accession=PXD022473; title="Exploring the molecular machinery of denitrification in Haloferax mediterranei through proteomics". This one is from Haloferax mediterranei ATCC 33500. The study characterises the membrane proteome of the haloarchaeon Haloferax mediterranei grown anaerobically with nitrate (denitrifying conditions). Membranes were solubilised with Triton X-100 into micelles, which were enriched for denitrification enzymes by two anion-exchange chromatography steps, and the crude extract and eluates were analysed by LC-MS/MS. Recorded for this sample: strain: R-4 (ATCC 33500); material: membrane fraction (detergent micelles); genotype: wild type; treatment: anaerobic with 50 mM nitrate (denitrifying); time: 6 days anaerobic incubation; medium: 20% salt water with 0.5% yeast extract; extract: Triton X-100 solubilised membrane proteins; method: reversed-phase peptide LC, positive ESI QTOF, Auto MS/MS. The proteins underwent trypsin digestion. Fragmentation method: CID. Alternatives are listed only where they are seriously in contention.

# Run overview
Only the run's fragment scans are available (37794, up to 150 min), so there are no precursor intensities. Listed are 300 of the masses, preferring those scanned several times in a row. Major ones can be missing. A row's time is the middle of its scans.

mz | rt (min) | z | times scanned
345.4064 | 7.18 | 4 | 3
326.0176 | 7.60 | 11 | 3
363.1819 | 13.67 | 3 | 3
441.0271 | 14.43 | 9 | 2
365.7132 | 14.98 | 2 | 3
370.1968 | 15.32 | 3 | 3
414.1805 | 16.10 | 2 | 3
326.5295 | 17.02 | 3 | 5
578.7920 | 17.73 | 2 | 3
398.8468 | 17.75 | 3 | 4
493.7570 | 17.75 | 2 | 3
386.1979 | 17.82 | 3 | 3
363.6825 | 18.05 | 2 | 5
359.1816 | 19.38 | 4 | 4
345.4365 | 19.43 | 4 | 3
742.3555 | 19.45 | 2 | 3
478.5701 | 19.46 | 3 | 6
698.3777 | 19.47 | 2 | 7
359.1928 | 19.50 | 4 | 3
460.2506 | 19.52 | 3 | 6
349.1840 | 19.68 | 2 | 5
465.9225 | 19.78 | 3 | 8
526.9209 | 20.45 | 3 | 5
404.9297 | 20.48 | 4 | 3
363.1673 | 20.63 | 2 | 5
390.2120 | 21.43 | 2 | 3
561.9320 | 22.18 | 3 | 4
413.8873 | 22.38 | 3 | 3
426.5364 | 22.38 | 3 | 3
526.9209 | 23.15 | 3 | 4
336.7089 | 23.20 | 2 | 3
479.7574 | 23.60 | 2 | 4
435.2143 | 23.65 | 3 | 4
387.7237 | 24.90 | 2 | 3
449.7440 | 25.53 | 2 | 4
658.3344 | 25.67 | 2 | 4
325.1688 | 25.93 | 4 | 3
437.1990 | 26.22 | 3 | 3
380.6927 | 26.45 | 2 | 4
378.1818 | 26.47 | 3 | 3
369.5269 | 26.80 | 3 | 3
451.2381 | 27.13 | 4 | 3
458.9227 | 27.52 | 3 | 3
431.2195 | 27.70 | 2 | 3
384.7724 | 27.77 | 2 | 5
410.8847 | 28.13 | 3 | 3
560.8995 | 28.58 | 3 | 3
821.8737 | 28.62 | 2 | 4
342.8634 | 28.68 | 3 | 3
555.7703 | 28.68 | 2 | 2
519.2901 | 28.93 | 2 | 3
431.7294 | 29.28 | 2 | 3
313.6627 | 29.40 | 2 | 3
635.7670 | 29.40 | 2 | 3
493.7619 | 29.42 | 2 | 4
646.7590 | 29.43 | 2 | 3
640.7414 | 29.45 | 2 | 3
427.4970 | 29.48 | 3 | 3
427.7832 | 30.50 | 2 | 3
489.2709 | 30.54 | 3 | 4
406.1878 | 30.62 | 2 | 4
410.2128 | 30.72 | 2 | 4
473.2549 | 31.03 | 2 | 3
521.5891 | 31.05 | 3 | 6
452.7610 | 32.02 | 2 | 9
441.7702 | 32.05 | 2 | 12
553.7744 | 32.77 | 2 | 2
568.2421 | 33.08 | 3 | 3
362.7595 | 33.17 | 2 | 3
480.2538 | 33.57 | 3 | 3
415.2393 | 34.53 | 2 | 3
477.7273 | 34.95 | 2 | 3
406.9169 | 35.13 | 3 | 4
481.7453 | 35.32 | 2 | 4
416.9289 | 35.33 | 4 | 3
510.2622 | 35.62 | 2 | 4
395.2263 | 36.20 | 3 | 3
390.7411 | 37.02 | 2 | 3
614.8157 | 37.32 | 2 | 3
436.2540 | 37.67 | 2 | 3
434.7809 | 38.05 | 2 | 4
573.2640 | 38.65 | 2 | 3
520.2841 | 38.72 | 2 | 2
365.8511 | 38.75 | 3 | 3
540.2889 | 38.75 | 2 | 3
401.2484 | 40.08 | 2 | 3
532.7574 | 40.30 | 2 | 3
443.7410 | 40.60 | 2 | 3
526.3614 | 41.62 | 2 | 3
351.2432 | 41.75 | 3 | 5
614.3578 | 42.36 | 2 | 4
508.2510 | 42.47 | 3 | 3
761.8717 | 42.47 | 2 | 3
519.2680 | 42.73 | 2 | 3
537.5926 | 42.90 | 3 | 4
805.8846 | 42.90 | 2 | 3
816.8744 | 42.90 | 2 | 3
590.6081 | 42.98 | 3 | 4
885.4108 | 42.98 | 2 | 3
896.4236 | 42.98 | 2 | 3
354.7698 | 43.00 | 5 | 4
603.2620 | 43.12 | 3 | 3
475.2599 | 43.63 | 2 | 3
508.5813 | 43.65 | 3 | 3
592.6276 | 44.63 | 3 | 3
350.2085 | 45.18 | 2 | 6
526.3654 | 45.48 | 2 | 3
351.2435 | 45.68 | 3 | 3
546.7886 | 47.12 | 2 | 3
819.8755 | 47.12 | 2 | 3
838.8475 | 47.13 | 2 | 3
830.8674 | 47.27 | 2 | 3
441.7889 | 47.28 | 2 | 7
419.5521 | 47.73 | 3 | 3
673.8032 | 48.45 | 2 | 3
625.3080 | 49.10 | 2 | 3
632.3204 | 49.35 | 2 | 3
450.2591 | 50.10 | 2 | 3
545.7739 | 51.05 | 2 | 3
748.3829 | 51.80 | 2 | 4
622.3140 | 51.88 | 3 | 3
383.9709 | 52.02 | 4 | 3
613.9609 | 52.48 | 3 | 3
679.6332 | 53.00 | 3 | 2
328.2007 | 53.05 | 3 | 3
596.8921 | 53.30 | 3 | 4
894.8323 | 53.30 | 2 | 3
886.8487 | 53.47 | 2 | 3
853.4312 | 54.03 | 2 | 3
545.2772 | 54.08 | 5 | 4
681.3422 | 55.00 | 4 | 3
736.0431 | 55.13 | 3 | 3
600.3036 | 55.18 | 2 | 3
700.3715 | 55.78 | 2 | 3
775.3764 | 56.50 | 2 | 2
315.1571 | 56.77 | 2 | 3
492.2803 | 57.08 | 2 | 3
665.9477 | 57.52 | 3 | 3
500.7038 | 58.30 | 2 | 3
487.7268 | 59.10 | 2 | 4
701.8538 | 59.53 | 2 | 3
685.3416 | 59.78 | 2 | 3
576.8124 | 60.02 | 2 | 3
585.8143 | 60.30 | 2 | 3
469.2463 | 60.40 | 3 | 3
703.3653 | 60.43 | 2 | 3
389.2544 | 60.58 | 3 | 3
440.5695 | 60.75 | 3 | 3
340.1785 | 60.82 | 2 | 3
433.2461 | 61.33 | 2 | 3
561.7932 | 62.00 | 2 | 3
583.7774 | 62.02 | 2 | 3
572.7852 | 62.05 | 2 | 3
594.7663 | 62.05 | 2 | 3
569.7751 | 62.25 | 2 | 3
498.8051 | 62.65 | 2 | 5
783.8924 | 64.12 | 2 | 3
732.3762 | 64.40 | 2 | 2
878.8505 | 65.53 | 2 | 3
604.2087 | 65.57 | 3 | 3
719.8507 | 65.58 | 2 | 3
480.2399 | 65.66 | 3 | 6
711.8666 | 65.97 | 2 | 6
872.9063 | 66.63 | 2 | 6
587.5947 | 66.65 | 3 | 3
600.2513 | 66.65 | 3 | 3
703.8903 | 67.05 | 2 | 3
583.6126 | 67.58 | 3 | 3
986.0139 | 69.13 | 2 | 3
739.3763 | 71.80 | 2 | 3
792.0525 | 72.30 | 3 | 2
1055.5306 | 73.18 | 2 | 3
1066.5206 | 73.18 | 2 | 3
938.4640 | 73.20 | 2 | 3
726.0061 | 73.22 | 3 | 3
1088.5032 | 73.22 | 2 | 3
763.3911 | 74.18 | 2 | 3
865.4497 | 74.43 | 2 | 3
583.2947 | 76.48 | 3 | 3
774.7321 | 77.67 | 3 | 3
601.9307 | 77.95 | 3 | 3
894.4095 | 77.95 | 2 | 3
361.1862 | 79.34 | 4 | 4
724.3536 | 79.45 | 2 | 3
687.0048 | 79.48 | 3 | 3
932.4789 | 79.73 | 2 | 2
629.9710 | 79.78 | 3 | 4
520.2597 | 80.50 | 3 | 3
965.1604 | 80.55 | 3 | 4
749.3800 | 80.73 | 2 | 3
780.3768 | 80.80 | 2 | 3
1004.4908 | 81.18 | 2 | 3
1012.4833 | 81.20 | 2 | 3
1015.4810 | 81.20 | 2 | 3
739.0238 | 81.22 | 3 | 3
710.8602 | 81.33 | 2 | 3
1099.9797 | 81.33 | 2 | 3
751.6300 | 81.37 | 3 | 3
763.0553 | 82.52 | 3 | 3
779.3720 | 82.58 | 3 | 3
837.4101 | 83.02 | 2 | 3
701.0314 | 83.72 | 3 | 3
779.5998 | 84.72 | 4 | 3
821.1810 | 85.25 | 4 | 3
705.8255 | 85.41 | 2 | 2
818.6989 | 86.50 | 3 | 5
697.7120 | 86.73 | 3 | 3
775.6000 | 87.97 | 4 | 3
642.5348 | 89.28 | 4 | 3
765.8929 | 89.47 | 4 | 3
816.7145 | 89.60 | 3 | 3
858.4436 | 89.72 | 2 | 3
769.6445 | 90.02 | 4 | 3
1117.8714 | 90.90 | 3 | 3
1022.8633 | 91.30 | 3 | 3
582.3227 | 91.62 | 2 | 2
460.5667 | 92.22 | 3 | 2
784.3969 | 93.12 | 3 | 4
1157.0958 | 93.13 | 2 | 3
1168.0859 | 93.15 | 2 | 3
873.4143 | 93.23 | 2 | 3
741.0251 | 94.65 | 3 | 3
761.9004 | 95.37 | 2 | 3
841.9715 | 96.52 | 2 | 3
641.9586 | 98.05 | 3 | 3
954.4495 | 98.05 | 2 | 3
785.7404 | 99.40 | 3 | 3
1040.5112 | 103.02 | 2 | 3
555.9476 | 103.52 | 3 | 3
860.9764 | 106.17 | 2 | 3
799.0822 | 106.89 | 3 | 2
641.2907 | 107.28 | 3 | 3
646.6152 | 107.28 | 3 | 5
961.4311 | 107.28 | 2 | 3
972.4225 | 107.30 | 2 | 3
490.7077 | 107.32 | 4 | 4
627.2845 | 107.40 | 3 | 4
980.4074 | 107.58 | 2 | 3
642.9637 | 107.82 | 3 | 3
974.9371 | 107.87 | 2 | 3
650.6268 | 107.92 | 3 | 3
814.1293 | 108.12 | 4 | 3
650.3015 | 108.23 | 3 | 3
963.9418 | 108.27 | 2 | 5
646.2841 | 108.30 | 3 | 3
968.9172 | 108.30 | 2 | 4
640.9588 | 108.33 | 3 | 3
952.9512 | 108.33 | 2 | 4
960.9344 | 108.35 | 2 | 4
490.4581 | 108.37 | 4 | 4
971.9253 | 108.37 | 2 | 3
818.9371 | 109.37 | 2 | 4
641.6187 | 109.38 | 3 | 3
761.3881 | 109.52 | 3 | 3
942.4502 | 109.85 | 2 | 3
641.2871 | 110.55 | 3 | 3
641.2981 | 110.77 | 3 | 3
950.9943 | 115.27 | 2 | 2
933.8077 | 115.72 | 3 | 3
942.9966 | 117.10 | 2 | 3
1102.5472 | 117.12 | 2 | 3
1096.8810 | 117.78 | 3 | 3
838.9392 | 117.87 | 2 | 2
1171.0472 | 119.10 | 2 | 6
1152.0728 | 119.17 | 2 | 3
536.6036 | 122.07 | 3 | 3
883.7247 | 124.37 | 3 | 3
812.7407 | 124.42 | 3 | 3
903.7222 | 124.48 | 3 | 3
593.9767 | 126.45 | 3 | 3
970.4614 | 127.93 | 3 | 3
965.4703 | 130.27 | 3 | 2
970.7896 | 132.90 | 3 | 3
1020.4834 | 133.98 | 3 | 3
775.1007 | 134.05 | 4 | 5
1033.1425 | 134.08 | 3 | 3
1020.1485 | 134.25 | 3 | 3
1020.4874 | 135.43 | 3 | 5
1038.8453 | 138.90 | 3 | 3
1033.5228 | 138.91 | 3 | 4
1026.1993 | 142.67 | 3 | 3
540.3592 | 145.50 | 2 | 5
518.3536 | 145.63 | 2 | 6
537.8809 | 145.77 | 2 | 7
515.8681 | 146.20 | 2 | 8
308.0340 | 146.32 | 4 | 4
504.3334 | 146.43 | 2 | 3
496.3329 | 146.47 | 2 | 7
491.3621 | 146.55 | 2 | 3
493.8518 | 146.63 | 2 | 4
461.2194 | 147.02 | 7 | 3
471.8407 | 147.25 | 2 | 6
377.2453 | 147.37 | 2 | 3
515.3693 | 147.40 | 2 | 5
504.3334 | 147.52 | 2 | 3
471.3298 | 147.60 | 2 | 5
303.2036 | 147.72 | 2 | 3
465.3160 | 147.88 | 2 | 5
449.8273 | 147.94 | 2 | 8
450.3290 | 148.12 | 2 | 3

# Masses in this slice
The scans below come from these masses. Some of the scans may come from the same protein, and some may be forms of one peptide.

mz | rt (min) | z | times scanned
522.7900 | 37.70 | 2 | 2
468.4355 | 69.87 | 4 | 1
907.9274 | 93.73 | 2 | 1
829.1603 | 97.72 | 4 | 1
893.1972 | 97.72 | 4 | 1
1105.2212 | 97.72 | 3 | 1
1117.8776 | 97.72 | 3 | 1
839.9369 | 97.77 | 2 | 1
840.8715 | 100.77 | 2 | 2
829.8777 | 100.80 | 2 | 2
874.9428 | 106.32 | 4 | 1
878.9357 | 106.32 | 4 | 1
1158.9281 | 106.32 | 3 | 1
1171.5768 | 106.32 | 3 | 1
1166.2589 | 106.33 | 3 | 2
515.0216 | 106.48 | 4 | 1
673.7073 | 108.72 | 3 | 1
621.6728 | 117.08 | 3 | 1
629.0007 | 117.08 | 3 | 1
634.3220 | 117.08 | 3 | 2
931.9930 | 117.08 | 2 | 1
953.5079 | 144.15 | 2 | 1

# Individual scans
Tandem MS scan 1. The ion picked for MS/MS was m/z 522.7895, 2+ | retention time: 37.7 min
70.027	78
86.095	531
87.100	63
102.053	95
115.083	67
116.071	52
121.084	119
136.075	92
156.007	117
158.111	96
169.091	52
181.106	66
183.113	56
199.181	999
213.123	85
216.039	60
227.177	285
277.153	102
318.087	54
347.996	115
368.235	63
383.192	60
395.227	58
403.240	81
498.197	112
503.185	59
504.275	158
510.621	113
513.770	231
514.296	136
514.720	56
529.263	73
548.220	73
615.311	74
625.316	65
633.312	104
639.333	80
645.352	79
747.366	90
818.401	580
Proposed peptide: LLANETLDR (99%)
Protein: Small ribosomal subunit protein uS2 (rps2P, I3R899)
Labelled peaks:
immonium L/I	86.095
immonium L/I isotope	87.100
a2	199.181
b2	227.177
b4-17	395.227
y4	504.275
y5-18	615.311
b6-17	625.316
y5	633.312
y6	747.366
y7	818.401

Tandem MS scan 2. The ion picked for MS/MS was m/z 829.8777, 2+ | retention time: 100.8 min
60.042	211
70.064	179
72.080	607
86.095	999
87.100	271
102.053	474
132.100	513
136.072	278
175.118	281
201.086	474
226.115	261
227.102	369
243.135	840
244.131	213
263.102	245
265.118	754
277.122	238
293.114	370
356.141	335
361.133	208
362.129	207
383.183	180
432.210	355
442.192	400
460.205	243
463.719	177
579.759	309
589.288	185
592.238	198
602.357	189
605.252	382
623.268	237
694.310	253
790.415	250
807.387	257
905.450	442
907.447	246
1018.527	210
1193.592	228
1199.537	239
Proposed peptide: GSDTVYALEDFEAEL (90%)
Protein: Small ribosomal subunit protein uS2 (rps2P, I3R899)
Labelled peaks:
immonium V	72.080
immonium L/I	86.095
y1	132.100
y2-18	243.135
b4	361.133
a5	432.210
b5-18	442.192
b5	460.205
b6-18	605.252
b6	623.268
b7	694.310
b8	807.387
y10	1199.537

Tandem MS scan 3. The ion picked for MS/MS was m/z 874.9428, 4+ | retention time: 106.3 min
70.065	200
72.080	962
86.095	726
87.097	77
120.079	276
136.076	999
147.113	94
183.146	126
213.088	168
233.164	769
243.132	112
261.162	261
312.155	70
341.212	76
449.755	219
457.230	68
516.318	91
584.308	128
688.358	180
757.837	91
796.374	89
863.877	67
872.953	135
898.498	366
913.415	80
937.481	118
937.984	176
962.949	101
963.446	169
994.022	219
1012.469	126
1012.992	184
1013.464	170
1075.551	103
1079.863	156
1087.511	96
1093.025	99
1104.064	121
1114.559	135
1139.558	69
Proposed peptide: FIPGTLTNPDYAGYIEPDVVVVTDPIGDAQAVK and a sodium ion in place of a proton (+21.982 Da), position not fixed by the fragments (40%)
Protein: Small ribosomal subunit protein uS2 (rps2P, I3R899), if the peptide is right
Labelled peaks:
immonium P	70.065
immonium V	72.080
immonium L/I	86.095
immonium L/I isotope	87.097
immonium F	120.079
immonium Y	136.076
y1	147.113
int(PD)	213.088
a2	233.164
b2	261.162
y9(2+)	449.755
y5	516.318
int(PGTLTN)	584.308
y7	688.358
y17(2+)	872.953
y9	898.498
y18(2+)	937.481
y18(2+) isotope	937.984
y19(2+)	994.022
y20(2+)	1075.551
y21(2+)	1104.064
y11	1114.559

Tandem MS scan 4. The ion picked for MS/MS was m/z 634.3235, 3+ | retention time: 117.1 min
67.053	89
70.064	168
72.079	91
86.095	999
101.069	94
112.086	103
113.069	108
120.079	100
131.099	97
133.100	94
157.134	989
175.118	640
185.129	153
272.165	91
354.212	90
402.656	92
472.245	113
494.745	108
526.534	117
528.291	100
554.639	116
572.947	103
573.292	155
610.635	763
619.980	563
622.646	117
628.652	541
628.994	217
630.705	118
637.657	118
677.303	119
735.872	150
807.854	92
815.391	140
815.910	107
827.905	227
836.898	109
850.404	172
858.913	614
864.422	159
Proposed peptide: no reliable match

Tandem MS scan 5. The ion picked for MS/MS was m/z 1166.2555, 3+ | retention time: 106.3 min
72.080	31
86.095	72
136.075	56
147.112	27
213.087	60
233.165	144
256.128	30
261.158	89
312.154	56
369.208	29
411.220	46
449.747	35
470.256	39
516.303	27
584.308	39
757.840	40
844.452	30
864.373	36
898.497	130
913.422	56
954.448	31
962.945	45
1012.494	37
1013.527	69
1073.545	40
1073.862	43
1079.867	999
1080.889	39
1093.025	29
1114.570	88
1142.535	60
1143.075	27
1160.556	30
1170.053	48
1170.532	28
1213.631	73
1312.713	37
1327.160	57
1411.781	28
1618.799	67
Proposed peptide: FIPGTLTNPDYAGYIEPDVVVVTDPIGDAQAVK with a sodium ion in place of a proton (+21.982 Da); the site is not settled (40%)
Protein: Small ribosomal subunit protein uS2 (rps2P, I3R899), if the peptide is right
Labelled peaks:
immonium V	72.080
immonium L/I	86.095
immonium Y	136.075
y1	147.112
a2	233.165
int(PGT)	256.128
b2	261.158
int(PDV)	312.154
int(PDVV)	411.220
y9(2+)	449.747
int(PGTLT)	470.256
b8	844.452
y9	898.497
y10	1013.527
y11	1114.570
precursor-17(3+)	1160.556
y12	1213.631
y13	1312.713
y25(2+)	1327.160
y14	1411.781
y31(2+)	1618.799

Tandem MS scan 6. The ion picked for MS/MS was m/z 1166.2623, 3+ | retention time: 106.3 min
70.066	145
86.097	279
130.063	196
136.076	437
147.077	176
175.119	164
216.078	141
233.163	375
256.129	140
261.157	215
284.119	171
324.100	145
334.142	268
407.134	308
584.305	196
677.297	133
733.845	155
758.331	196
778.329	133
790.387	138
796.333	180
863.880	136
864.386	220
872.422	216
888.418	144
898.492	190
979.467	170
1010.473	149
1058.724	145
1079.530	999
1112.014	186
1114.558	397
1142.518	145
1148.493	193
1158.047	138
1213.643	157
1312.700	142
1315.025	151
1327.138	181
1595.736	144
Proposed peptide: FIPGTLTNPDYAGYIEPDVVVVTDPIGDAQAVK + a sodium ion in place of a proton (+21.982 Da) (site open) (40%)
Protein: Small ribosomal subunit protein uS2 (rps2P, I3R899), if the peptide is right
Labelled peaks:
immonium P	70.066
immonium L/I	86.097
immonium Y	136.076
a2	233.163
int(PGT)	256.129
b2	261.157
y9	898.492
y31(3+)	1079.530
y11	1114.558
y12	1213.643
y13	1312.700
y25(2+)	1327.138

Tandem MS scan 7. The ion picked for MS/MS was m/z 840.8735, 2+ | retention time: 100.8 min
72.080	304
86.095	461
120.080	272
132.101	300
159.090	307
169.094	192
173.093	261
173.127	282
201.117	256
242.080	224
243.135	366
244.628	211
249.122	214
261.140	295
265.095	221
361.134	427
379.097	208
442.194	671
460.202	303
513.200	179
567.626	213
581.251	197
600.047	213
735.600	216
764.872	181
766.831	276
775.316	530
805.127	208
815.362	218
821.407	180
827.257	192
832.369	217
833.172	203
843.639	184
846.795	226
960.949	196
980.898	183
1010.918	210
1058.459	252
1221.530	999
Proposed peptide: GSDTVYALEDFEAEL, carrying a sodium ion in place of a proton (+21.982 Da) at an undetermined site (40%)
Protein: Small ribosomal subunit protein uS2 (rps2P, I3R899), if the peptide is right
Labelled peaks:
immonium V	72.080
immonium L/I	86.095
immonium F	120.080
y1	132.101
y2-18	243.135
y2	261.140
b4	361.134
b5-18	442.194
b5	460.202
y9	1058.459
y10	1221.530

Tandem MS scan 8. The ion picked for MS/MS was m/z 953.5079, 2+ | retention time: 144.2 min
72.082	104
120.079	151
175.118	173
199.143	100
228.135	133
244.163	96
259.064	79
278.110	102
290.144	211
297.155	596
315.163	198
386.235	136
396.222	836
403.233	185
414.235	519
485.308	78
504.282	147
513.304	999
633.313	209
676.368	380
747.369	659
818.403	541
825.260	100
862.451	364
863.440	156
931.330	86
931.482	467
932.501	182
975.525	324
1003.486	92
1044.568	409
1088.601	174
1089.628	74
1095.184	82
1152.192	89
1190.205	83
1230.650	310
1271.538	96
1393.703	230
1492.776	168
Against scan 1, the neutral mass is about 861.44 Da heavier. Recurring here: scan 1's y4, y5, y6 and y7. Moved by the same mass: scan 1's b2 to 1088.601 (b9 here).
Proposed peptide: (carb)-ALSVVYWLLANETLDR (90%)
Protein: Small ribosomal subunit protein uS2 (rps2P, I3R899)
Labelled peaks:
immonium V	72.082
y1	175.118
int(VV)	199.143
b2	228.135
y2	290.144
b3-18	297.155
b3	315.163
b4-18	396.222
y3	403.233
b4	414.235
a5	485.308
y4	504.282
b5	513.304
y5	633.313
b6	676.368
y6	747.369
y7	818.403
b7	862.451
y8	931.482
b8	975.525
y9	1044.568
b9	1088.601
y10	1230.650
y11	1393.703
y12	1492.776

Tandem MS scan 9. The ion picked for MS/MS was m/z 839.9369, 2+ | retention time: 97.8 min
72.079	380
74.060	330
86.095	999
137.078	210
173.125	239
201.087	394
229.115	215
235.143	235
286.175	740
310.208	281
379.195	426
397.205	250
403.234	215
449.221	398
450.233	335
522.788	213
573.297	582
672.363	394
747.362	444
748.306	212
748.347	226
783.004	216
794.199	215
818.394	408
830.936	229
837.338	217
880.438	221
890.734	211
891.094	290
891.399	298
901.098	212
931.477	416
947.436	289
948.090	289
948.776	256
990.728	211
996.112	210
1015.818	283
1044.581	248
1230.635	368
Against scan 8, the neutral mass is about 227.14 Da lighter. The peaks in common include scan 8's y3, y6, y7, y8, y9 and y10.
Proposed peptide: SVVYWLLANETLDR (90%)
Protein: Small ribosomal subunit protein uS2 (rps2P, I3R899)
Labelled peaks:
immonium V	72.079
immonium T	74.060
immonium L/I	86.095
b3	286.175
y3	403.234
y9(2+)	522.788
y6	747.362
y7	818.394
precursor-18(2+)	830.936
y8	931.477
y9	1044.581
y10	1230.635

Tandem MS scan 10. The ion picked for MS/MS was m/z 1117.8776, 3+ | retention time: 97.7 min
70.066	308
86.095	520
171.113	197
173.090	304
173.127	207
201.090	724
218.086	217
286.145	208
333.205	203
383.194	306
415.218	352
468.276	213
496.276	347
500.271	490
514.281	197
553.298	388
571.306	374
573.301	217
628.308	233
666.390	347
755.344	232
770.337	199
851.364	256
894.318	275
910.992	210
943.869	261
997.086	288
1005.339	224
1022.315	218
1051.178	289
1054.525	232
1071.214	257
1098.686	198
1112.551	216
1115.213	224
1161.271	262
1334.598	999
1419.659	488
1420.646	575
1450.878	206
Proposed peptide: EAITVGIPVIAMC(cam)DSNNQTSNVDLVVPTNNK and a calcium ion in place of two protons (+37.947 Da), position not fixed by the fragments (40%)
Protein: Small ribosomal subunit protein uS2 (rps2P, I3R899), if the peptide is right
Labelled peaks:
immonium P	70.066
immonium L/I	86.095
int(GI)	171.113
a2	173.090
b2	201.090
b4	415.218
b5-18	496.276
y9(2+)	500.271
b5	514.281
b6-18	553.298
b6	571.306
y5	573.301
b7-18	666.390
y24(2+)	1334.598
y26(2+)	1419.659

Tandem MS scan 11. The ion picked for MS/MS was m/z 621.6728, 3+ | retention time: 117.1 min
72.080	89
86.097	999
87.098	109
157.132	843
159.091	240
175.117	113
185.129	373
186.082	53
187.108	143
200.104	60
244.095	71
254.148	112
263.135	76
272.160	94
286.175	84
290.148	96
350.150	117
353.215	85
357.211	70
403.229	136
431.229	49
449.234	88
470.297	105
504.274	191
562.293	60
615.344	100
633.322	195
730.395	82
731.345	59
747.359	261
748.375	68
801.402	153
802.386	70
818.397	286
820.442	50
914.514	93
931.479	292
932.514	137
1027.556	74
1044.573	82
Compared with scan 8, the neutral mass is about 43.00 Da lighter. Shared peaks include that scan's y2, y3, y4, y5, y6, y7, y8 and y9. Moved by the same mass: scan 8's b2 to 185.129, b3 to 272.160, b5 to 470.297, b8 to 932.514.
Proposed peptide: ALSVVYWLLANETLDR (99%)
Protein: Small ribosomal subunit protein uS2 (rps2P, I3R899)
Labelled peaks:
immonium V	72.080
immonium L/I	86.097
a2	157.132
immonium W	159.091
y1	175.117
b2	185.129
int(SV)	187.108
b3-18	254.148
b3	272.160
int(SVV)	286.175
y2	290.148
int(YW)	350.150
b4-18	353.215
y3	403.229
b5	470.297
y4	504.274
b6-18	615.344
y5	633.322
y6	747.359
y7	818.397
b8-18	914.514
y8	931.479
b8	932.514
y9-17	1027.556
y9	1044.573

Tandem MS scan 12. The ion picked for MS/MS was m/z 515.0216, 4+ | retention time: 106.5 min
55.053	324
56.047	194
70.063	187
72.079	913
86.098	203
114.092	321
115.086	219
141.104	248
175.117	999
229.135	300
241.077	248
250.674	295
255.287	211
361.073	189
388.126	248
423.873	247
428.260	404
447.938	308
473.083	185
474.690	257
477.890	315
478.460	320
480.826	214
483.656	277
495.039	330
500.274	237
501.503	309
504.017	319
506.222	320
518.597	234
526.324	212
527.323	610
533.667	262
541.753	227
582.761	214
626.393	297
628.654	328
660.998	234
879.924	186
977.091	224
Proposed peptide: RALSVVYWLLANETLDR and a calcium ion in place of two protons (+37.947 Da), position not fixed by the fragments (40%)
Protein: Small ribosomal subunit protein uS2 (rps2P, I3R899), if the peptide is right
Labelled peaks:
immonium V	72.079
immonium L/I	86.098
y1	175.117
b4	428.260
b5	527.323
y9(2+)	541.753
b6	626.393

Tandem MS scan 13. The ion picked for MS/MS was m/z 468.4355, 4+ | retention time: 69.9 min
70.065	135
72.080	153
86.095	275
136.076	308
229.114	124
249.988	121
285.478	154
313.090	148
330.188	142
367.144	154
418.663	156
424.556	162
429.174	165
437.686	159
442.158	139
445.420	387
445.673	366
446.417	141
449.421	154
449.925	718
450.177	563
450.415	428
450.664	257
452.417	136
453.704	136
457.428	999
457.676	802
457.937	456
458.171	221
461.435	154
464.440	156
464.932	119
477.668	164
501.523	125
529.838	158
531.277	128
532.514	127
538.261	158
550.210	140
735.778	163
Proposed peptide: not identified

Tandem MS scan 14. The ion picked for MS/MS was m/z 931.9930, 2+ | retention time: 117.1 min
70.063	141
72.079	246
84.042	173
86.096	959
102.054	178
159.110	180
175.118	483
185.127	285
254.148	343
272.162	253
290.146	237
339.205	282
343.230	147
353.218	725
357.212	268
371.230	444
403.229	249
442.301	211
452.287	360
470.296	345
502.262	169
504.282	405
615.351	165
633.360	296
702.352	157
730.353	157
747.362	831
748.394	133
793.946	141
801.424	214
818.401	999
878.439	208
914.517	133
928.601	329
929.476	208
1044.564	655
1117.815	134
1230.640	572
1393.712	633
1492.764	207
Same neutral mass as scan 11, at another charge and at about the same time. The peaks in common include that scan's b5, y1, y2, y3, y4, y6, y7 and y9.
Proposed peptide: ALSVVYWLLANETLDR (90%)
Protein: Small ribosomal subunit protein uS2 (rps2P, I3R899)
Labelled peaks:
immonium V	72.079
immonium L/I	86.096
immonium E	102.054
y1	175.118
b2	185.127
b3-18	254.148
b3	272.162
y2	290.146
b4-18	353.218
b4	371.230
y3	403.229
a5	442.301
b5-18	452.287
b5	470.296
y4	504.282
b6-18	615.351
b6	633.360
y6	747.362
b7-18	801.424
y7	818.401
b8-18	914.517
y9	1044.564
y10	1230.640
y11	1393.712
y12	1492.764

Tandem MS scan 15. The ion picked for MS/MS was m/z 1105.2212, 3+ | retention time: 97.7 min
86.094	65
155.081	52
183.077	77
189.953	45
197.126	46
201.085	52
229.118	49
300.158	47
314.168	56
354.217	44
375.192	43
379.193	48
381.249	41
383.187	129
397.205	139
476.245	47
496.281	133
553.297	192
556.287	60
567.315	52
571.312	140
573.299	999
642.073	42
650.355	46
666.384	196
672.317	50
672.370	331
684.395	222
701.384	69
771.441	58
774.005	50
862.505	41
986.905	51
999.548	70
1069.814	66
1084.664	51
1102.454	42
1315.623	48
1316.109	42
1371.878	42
Proposed peptide: EAITVGIPVIAMC(cam)DSNNQTSNVDLVVPTNNK (90%)
Protein: Small ribosomal subunit protein uS2 (rps2P, I3R899)
Labelled peaks:
immonium L/I	86.094
b2-18	183.077
int(PV)	197.126
b2	201.085
int(DL)	229.118
b3	314.168
y3	375.192
int(PVIA)	381.249
b4-18	397.205
y4	476.245
b5-18	496.281
b6-18	553.297
b6	571.312
y5	573.299
y12(2+)	650.355
b7-18	666.384
int(PVIAMC(cam))	672.317
y6	672.370
b7	684.395
y7	771.441
b9-18	862.505
y9	999.548
y24(2+)	1315.623

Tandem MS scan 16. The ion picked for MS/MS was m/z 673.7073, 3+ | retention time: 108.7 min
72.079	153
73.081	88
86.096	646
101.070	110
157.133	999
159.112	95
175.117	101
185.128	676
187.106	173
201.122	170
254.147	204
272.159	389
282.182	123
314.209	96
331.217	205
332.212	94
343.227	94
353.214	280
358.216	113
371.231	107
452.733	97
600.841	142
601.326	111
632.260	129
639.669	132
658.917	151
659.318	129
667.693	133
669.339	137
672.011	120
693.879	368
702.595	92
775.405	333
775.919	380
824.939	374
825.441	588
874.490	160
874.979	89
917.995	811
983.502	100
Against scan 11, this peptide measures about 156.10 Da heavier. Shared peaks include that scan's b2, b3 and y1.
Proposed peptide: ALSVVYWLLANETLDRR (99%)
Protein: Small ribosomal subunit protein uS2 (rps2P, I3R899)
Labelled peaks:
immonium V	72.079
immonium L/I	86.096
a2	157.133
int(SV-28)	159.112
y1	175.117
b2	185.128
int(SV)	187.106
int(LS)	201.122
b3-18	254.147
b3	272.159
y2	331.217
b4-18	353.214
b4	371.231
y10(2+)	600.841
precursor-18(3+)	667.693
y11(2+)	693.879
y12(2+)	775.405
y13(2+)	824.939
y13(2+) isotope	825.441
y14(2+)	874.490
y15(2+)	917.995

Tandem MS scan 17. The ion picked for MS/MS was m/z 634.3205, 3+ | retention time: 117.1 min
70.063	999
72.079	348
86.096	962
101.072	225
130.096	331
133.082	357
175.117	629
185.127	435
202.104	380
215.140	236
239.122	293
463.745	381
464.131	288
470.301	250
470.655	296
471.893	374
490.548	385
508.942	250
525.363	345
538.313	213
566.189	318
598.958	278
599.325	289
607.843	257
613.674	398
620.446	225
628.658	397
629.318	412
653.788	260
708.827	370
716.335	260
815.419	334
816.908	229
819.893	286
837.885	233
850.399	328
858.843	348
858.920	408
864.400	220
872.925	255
Proposed peptide: none found

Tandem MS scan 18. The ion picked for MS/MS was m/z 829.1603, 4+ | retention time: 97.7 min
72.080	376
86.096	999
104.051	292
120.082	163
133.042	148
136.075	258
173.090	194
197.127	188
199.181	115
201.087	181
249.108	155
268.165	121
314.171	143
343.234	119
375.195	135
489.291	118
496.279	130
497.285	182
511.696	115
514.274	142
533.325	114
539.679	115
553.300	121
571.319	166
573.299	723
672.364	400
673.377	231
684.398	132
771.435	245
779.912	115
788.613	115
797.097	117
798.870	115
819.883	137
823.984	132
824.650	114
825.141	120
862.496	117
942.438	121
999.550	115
Same neutral mass as scan 15, in a different charge state and at about the same time. Recurring here: scan 15's b3, b6, b7, y3, y5, y6, y7 and y9.
Proposed peptide: EAITVGIPVIAMC(cam)DSNNQTSNVDLVVPTNNK (90%)
Protein: Small ribosomal subunit protein uS2 (rps2P, I3R899)
Labelled peaks:
immonium V	72.080
immonium L/I	86.096
immonium M	104.051
immonium C(cam)	133.042
a2	173.090
int(PV)	197.127
b2	201.087
int(GIP)	268.165
b3	314.171
y3	375.195
b5-18	496.279
b6-18	553.300
b6	571.319
y5	573.299
y6	672.364
b7	684.398
y7	771.435
precursor-18(4+)	824.650
b9-18	862.496
y9	999.550

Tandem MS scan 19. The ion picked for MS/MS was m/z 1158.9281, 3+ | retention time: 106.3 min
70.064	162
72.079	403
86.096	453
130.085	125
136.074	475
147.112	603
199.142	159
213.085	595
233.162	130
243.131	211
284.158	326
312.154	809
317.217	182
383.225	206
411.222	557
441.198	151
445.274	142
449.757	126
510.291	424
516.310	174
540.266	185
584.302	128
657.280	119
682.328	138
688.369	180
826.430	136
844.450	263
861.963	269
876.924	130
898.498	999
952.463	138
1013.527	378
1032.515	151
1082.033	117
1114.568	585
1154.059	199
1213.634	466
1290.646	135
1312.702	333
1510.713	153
Proposed peptide: FIPGTLTNPDYAGYIEPDVVVVTDPIGDAQAVK (90%)
Protein: Small ribosomal subunit protein uS2 (rps2P, I3R899)
Labelled peaks:
immonium P	70.064
immonium V	72.079
immonium L/I	86.096
y1-17	130.085
immonium Y	136.074
y1	147.112
int(VV)	199.142
int(PD)	213.085
a2	233.162
int(IE)	243.131
int(PDV)	312.154
y3	317.217
int(PDVV)	411.222
int(EPDV)	441.198
y4	445.274
y9(2+)	449.757
int(PDVVV)	510.291
y5	516.310
int(PGTLTN)	584.302
y7	688.369
b8-18	826.430
b8	844.450
y17(2+)	861.963
y9	898.498
y10	1013.527
y11	1114.568
y12	1213.634
b12	1290.646
y13	1312.702
b14	1510.713

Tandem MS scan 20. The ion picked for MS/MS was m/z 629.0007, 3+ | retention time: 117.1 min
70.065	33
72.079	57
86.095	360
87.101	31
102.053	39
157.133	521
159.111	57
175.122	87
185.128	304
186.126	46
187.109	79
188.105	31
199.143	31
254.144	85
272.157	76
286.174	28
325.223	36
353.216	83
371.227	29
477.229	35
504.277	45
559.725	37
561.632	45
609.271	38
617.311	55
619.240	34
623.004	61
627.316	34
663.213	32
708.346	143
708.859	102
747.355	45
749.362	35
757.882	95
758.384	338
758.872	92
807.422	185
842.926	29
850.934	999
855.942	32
Proposed peptide: ALSVVYWLLANETLDR, carrying a sodium ion in place of a proton (+21.982 Da) at an undetermined site (40%)
Protein: Small ribosomal subunit protein uS2 (rps2P, I3R899), if the peptide is right
Labelled peaks:
immonium V	72.079
immonium L/I	86.095
a2	157.133
int(SV-28)	159.111
y1	175.122
b2	185.128
int(SV)	187.109
int(VV)	199.143
b3	272.157
int(SVV)	286.174
b4-18	353.216
b4	371.227
y8(2+)	477.229
y4	504.277
precursor-18(3+)	623.004
y11(2+)	708.346
y12-17(2+)	749.362
y12(2+)	757.882
y13(2+)	807.422
y14(2+)	850.934

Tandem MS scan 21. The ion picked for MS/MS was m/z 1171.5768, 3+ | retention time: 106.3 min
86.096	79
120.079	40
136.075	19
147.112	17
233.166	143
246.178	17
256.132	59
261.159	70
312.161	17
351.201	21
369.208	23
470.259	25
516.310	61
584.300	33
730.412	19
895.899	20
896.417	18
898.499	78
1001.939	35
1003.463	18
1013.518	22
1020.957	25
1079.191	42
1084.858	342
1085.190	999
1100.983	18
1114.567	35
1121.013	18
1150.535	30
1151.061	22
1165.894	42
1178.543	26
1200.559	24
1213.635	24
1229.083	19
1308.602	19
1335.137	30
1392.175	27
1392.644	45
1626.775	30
Proposed peptide: FIPGTLTNPDYAGYIEPDVVVVTDPIGDAQAVK with a calcium ion in place of two protons (+37.947 Da) (unlocalised) (40%)
Protein: Small ribosomal subunit protein uS2 (rps2P, I3R899), if the peptide is right
Labelled peaks:
immonium L/I	86.096
immonium F	120.079
immonium Y	136.075
y1	147.112
a2	233.166
y2	246.178
b2	261.159
int(IPGT)	369.208
int(PGTLT)	470.259
y5	516.310
int(PGTLTN)	584.300
b7	730.412
y9	898.499
y10	1013.518
y31(3+)	1084.858
y31(3+) isotope	1085.190
y11	1114.567
precursor-17(3+)	1165.894
y12	1213.635
y23(2+)	1229.083
y25(2+)	1335.137
y31(2+)	1626.775

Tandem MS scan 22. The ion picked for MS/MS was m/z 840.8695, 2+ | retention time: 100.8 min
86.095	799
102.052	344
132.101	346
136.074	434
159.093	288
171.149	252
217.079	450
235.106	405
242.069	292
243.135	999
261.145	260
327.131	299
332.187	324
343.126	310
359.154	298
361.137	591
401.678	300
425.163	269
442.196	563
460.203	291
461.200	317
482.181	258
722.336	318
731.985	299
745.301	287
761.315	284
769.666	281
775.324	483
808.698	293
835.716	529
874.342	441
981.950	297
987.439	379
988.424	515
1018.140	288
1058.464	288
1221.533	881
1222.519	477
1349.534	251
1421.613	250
Compared with scan 2, the neutral mass is about 21.98 Da heavier. The peaks in common include scan 2's b4, b5 and y1. Shifted by that mass: scan 2's y10 to 1221.533.
Proposed peptide: GSDTVYALEDFEAEL and a sodium ion in place of a proton (+21.982 Da), position not fixed by the fragments (90%)
Protein: Small ribosomal subunit protein uS2 (rps2P, I3R899)
Labelled peaks:
immonium L/I	86.095
y1	132.101
immonium Y	136.074
int(YA)	235.106
y2-18	243.135
y2	261.145
y3	332.187
b4-18	343.126
b4	361.137
b5-18	442.196
b5	460.203
y6	745.301
y7	874.342
y8	987.439
y9	1058.464
y10	1221.533
b12	1349.534

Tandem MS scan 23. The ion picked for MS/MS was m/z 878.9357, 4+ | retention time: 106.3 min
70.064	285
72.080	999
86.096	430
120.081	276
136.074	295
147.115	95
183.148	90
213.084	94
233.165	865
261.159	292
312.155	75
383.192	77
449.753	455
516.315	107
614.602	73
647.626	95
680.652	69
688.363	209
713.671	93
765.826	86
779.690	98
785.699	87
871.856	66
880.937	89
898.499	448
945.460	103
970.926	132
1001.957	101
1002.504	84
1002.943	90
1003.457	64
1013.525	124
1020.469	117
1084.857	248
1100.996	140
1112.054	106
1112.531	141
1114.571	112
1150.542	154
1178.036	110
Proposed peptide: FIPGTLTNPDYAGYIEPDVVVVTDPIGDAQAVK, carrying a calcium ion in place of two protons (+37.947 Da) at an undetermined site (40%)
Protein: Small ribosomal subunit protein uS2 (rps2P, I3R899), if the peptide is right
Labelled peaks:
immonium P	70.064
immonium V	72.080
immonium L/I	86.096
immonium F	120.081
immonium Y	136.074
y1	147.115
a2	233.165
b2	261.159
int(DPIG)	383.192
y9(2+)	449.753
y5	516.315
y7	688.363
y17(2+)	880.937
y9	898.499
y18(2+)	945.460
y10	1013.525
y21(2+)	1112.054
y11	1114.571

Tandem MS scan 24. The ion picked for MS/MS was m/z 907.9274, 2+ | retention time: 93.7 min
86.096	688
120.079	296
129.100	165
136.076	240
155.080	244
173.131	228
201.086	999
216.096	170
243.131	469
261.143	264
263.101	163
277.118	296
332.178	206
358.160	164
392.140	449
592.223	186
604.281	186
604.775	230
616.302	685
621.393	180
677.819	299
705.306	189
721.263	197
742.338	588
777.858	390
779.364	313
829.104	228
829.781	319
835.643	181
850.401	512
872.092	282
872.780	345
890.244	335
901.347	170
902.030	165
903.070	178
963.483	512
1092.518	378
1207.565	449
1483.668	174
Compared with scan 2, this peptide measures about 156.10 Da heavier. Shifted by that mass: scan 2's b5 to 616.302 (b6 here), b6 to 779.364 (b7 here), b7 to 850.401 (b8 here), b8 to 963.483 (b9 here).
Proposed peptide: RGSDTVYALEDFEAEL (99%)
Protein: Small ribosomal subunit protein uS2 (rps2P, I3R899)
Labelled peaks:
immonium L/I	86.096
immonium F	120.079
immonium Y	136.076
int(EA)	201.086
y2-18	243.131
y2	261.143
int(DF)	263.101
int(FE)	277.118
y3	332.178
int(LED)	358.160
b11(2+)	604.281
b6	616.302
b12(2+)	677.819
y6-18	705.306
b13(2+)	742.338
b14(2+)	777.858
b7	779.364
b8	850.401
b9	963.483
b10	1092.518
b11	1207.565
b13	1483.668

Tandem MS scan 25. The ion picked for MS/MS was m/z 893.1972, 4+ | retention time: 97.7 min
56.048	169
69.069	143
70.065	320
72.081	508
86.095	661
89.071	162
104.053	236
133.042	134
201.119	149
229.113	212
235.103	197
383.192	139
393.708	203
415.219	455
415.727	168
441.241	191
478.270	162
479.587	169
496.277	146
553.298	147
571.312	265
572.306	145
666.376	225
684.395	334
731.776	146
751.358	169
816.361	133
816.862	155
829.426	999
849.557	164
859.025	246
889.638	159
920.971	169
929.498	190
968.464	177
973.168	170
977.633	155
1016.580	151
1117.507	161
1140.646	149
Proposed peptide: EAITVGIPVIAMC(cam)DSNNQTSNVDLVVPTNNK(carb)GR (35%)
Protein: Small ribosomal subunit protein uS2 (rps2P, I3R899), if the peptide is right
Labelled peaks:
immonium P	70.065
immonium V	72.081
immonium L/I	86.095
immonium M	104.053
immonium C(cam)	133.042
b4	415.219
b5-18	496.277
b6-18	553.298
b6	571.312
b7-18	666.376
b7	684.395
y7	829.426
y10	1140.646

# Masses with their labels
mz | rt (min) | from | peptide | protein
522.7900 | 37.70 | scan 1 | LLANETLDR | rps2P
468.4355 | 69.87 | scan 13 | no label | -
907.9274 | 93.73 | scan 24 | RGSDTVYALEDFEAEL | rps2P
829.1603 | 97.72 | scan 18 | EAITVGIPVIAMC(cam)DSNNQTSNVDLVVPTNNK | rps2P
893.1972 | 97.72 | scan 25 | EAITVGIPVIAMC(cam)DSNNQTSNVDLVVPTNNK(carb)GR (only a guess) | rps2P, if the peptide is right
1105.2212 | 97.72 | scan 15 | EAITVGIPVIAMC(cam)DSNNQTSNVDLVVPTNNK | rps2P
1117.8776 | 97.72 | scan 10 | EAITVGIPVIAMC(cam)DSNNQTSNVDLVVPTNNK with a calcium ion in place of two protons (+37.947 Da); the site is not settled (only a guess) | rps2P, if the peptide is right
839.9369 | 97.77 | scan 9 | SVVYWLLANETLDR | rps2P
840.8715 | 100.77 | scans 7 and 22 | GSDTVYALEDFEAEL + a sodium ion in place of a proton (+21.982 Da) (site open) | rps2P
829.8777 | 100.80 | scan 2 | GSDTVYALEDFEAEL | rps2P
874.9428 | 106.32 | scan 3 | FIPGTLTNPDYAGYIEPDVVVVTDPIGDAQAVK, carrying a sodium ion in place of a proton (+21.982 Da) at an undetermined site (only a guess) | rps2P, if the peptide is right
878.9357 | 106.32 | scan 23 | FIPGTLTNPDYAGYIEPDVVVVTDPIGDAQAVK + a calcium ion in place of two protons (+37.947 Da) (site open) (only a guess) | rps2P, if the peptide is right
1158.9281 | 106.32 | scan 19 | FIPGTLTNPDYAGYIEPDVVVVTDPIGDAQAVK | rps2P
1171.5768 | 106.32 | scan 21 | FIPGTLTNPDYAGYIEPDVVVVTDPIGDAQAVK plus a calcium ion in place of two protons (+37.947 Da), site not determined (only a guess) | rps2P, if the peptide is right
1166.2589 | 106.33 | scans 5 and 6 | FIPGTLTNPDYAGYIEPDVVVVTDPIGDAQAVK with a sodium ion in place of a proton (+21.982 Da); the site is not settled (only a guess) | rps2P, if the peptide is right
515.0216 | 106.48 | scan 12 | RALSVVYWLLANETLDR with a calcium ion in place of two protons (+37.947 Da); the site is not settled (only a guess) | rps2P, if the peptide is right
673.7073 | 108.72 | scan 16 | ALSVVYWLLANETLDRR | rps2P
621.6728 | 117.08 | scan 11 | ALSVVYWLLANETLDR | rps2P
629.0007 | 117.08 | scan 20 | ALSVVYWLLANETLDR, carrying a sodium ion in place of a proton (+21.982 Da) at an undetermined site (only a guess) | rps2P, if the peptide is right
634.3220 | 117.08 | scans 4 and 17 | no label | -
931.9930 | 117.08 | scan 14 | ALSVVYWLLANETLDR | rps2P
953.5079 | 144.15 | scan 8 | (carb)-ALSVVYWLLANETLDR | rps2P

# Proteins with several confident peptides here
- Scans 1, 2, 8, 9, 11, 14, 15, 16, 18, 19, 22 and 24: 8 peptides of Small ribosomal subunit protein uS2 (rps2P, I3R899). These scans cover residues 163-226 and 230-261 of its 261 residues. Scans 3, 5, 6, 7, 10, 12, 20, 21, 23 and 25 may belong here too.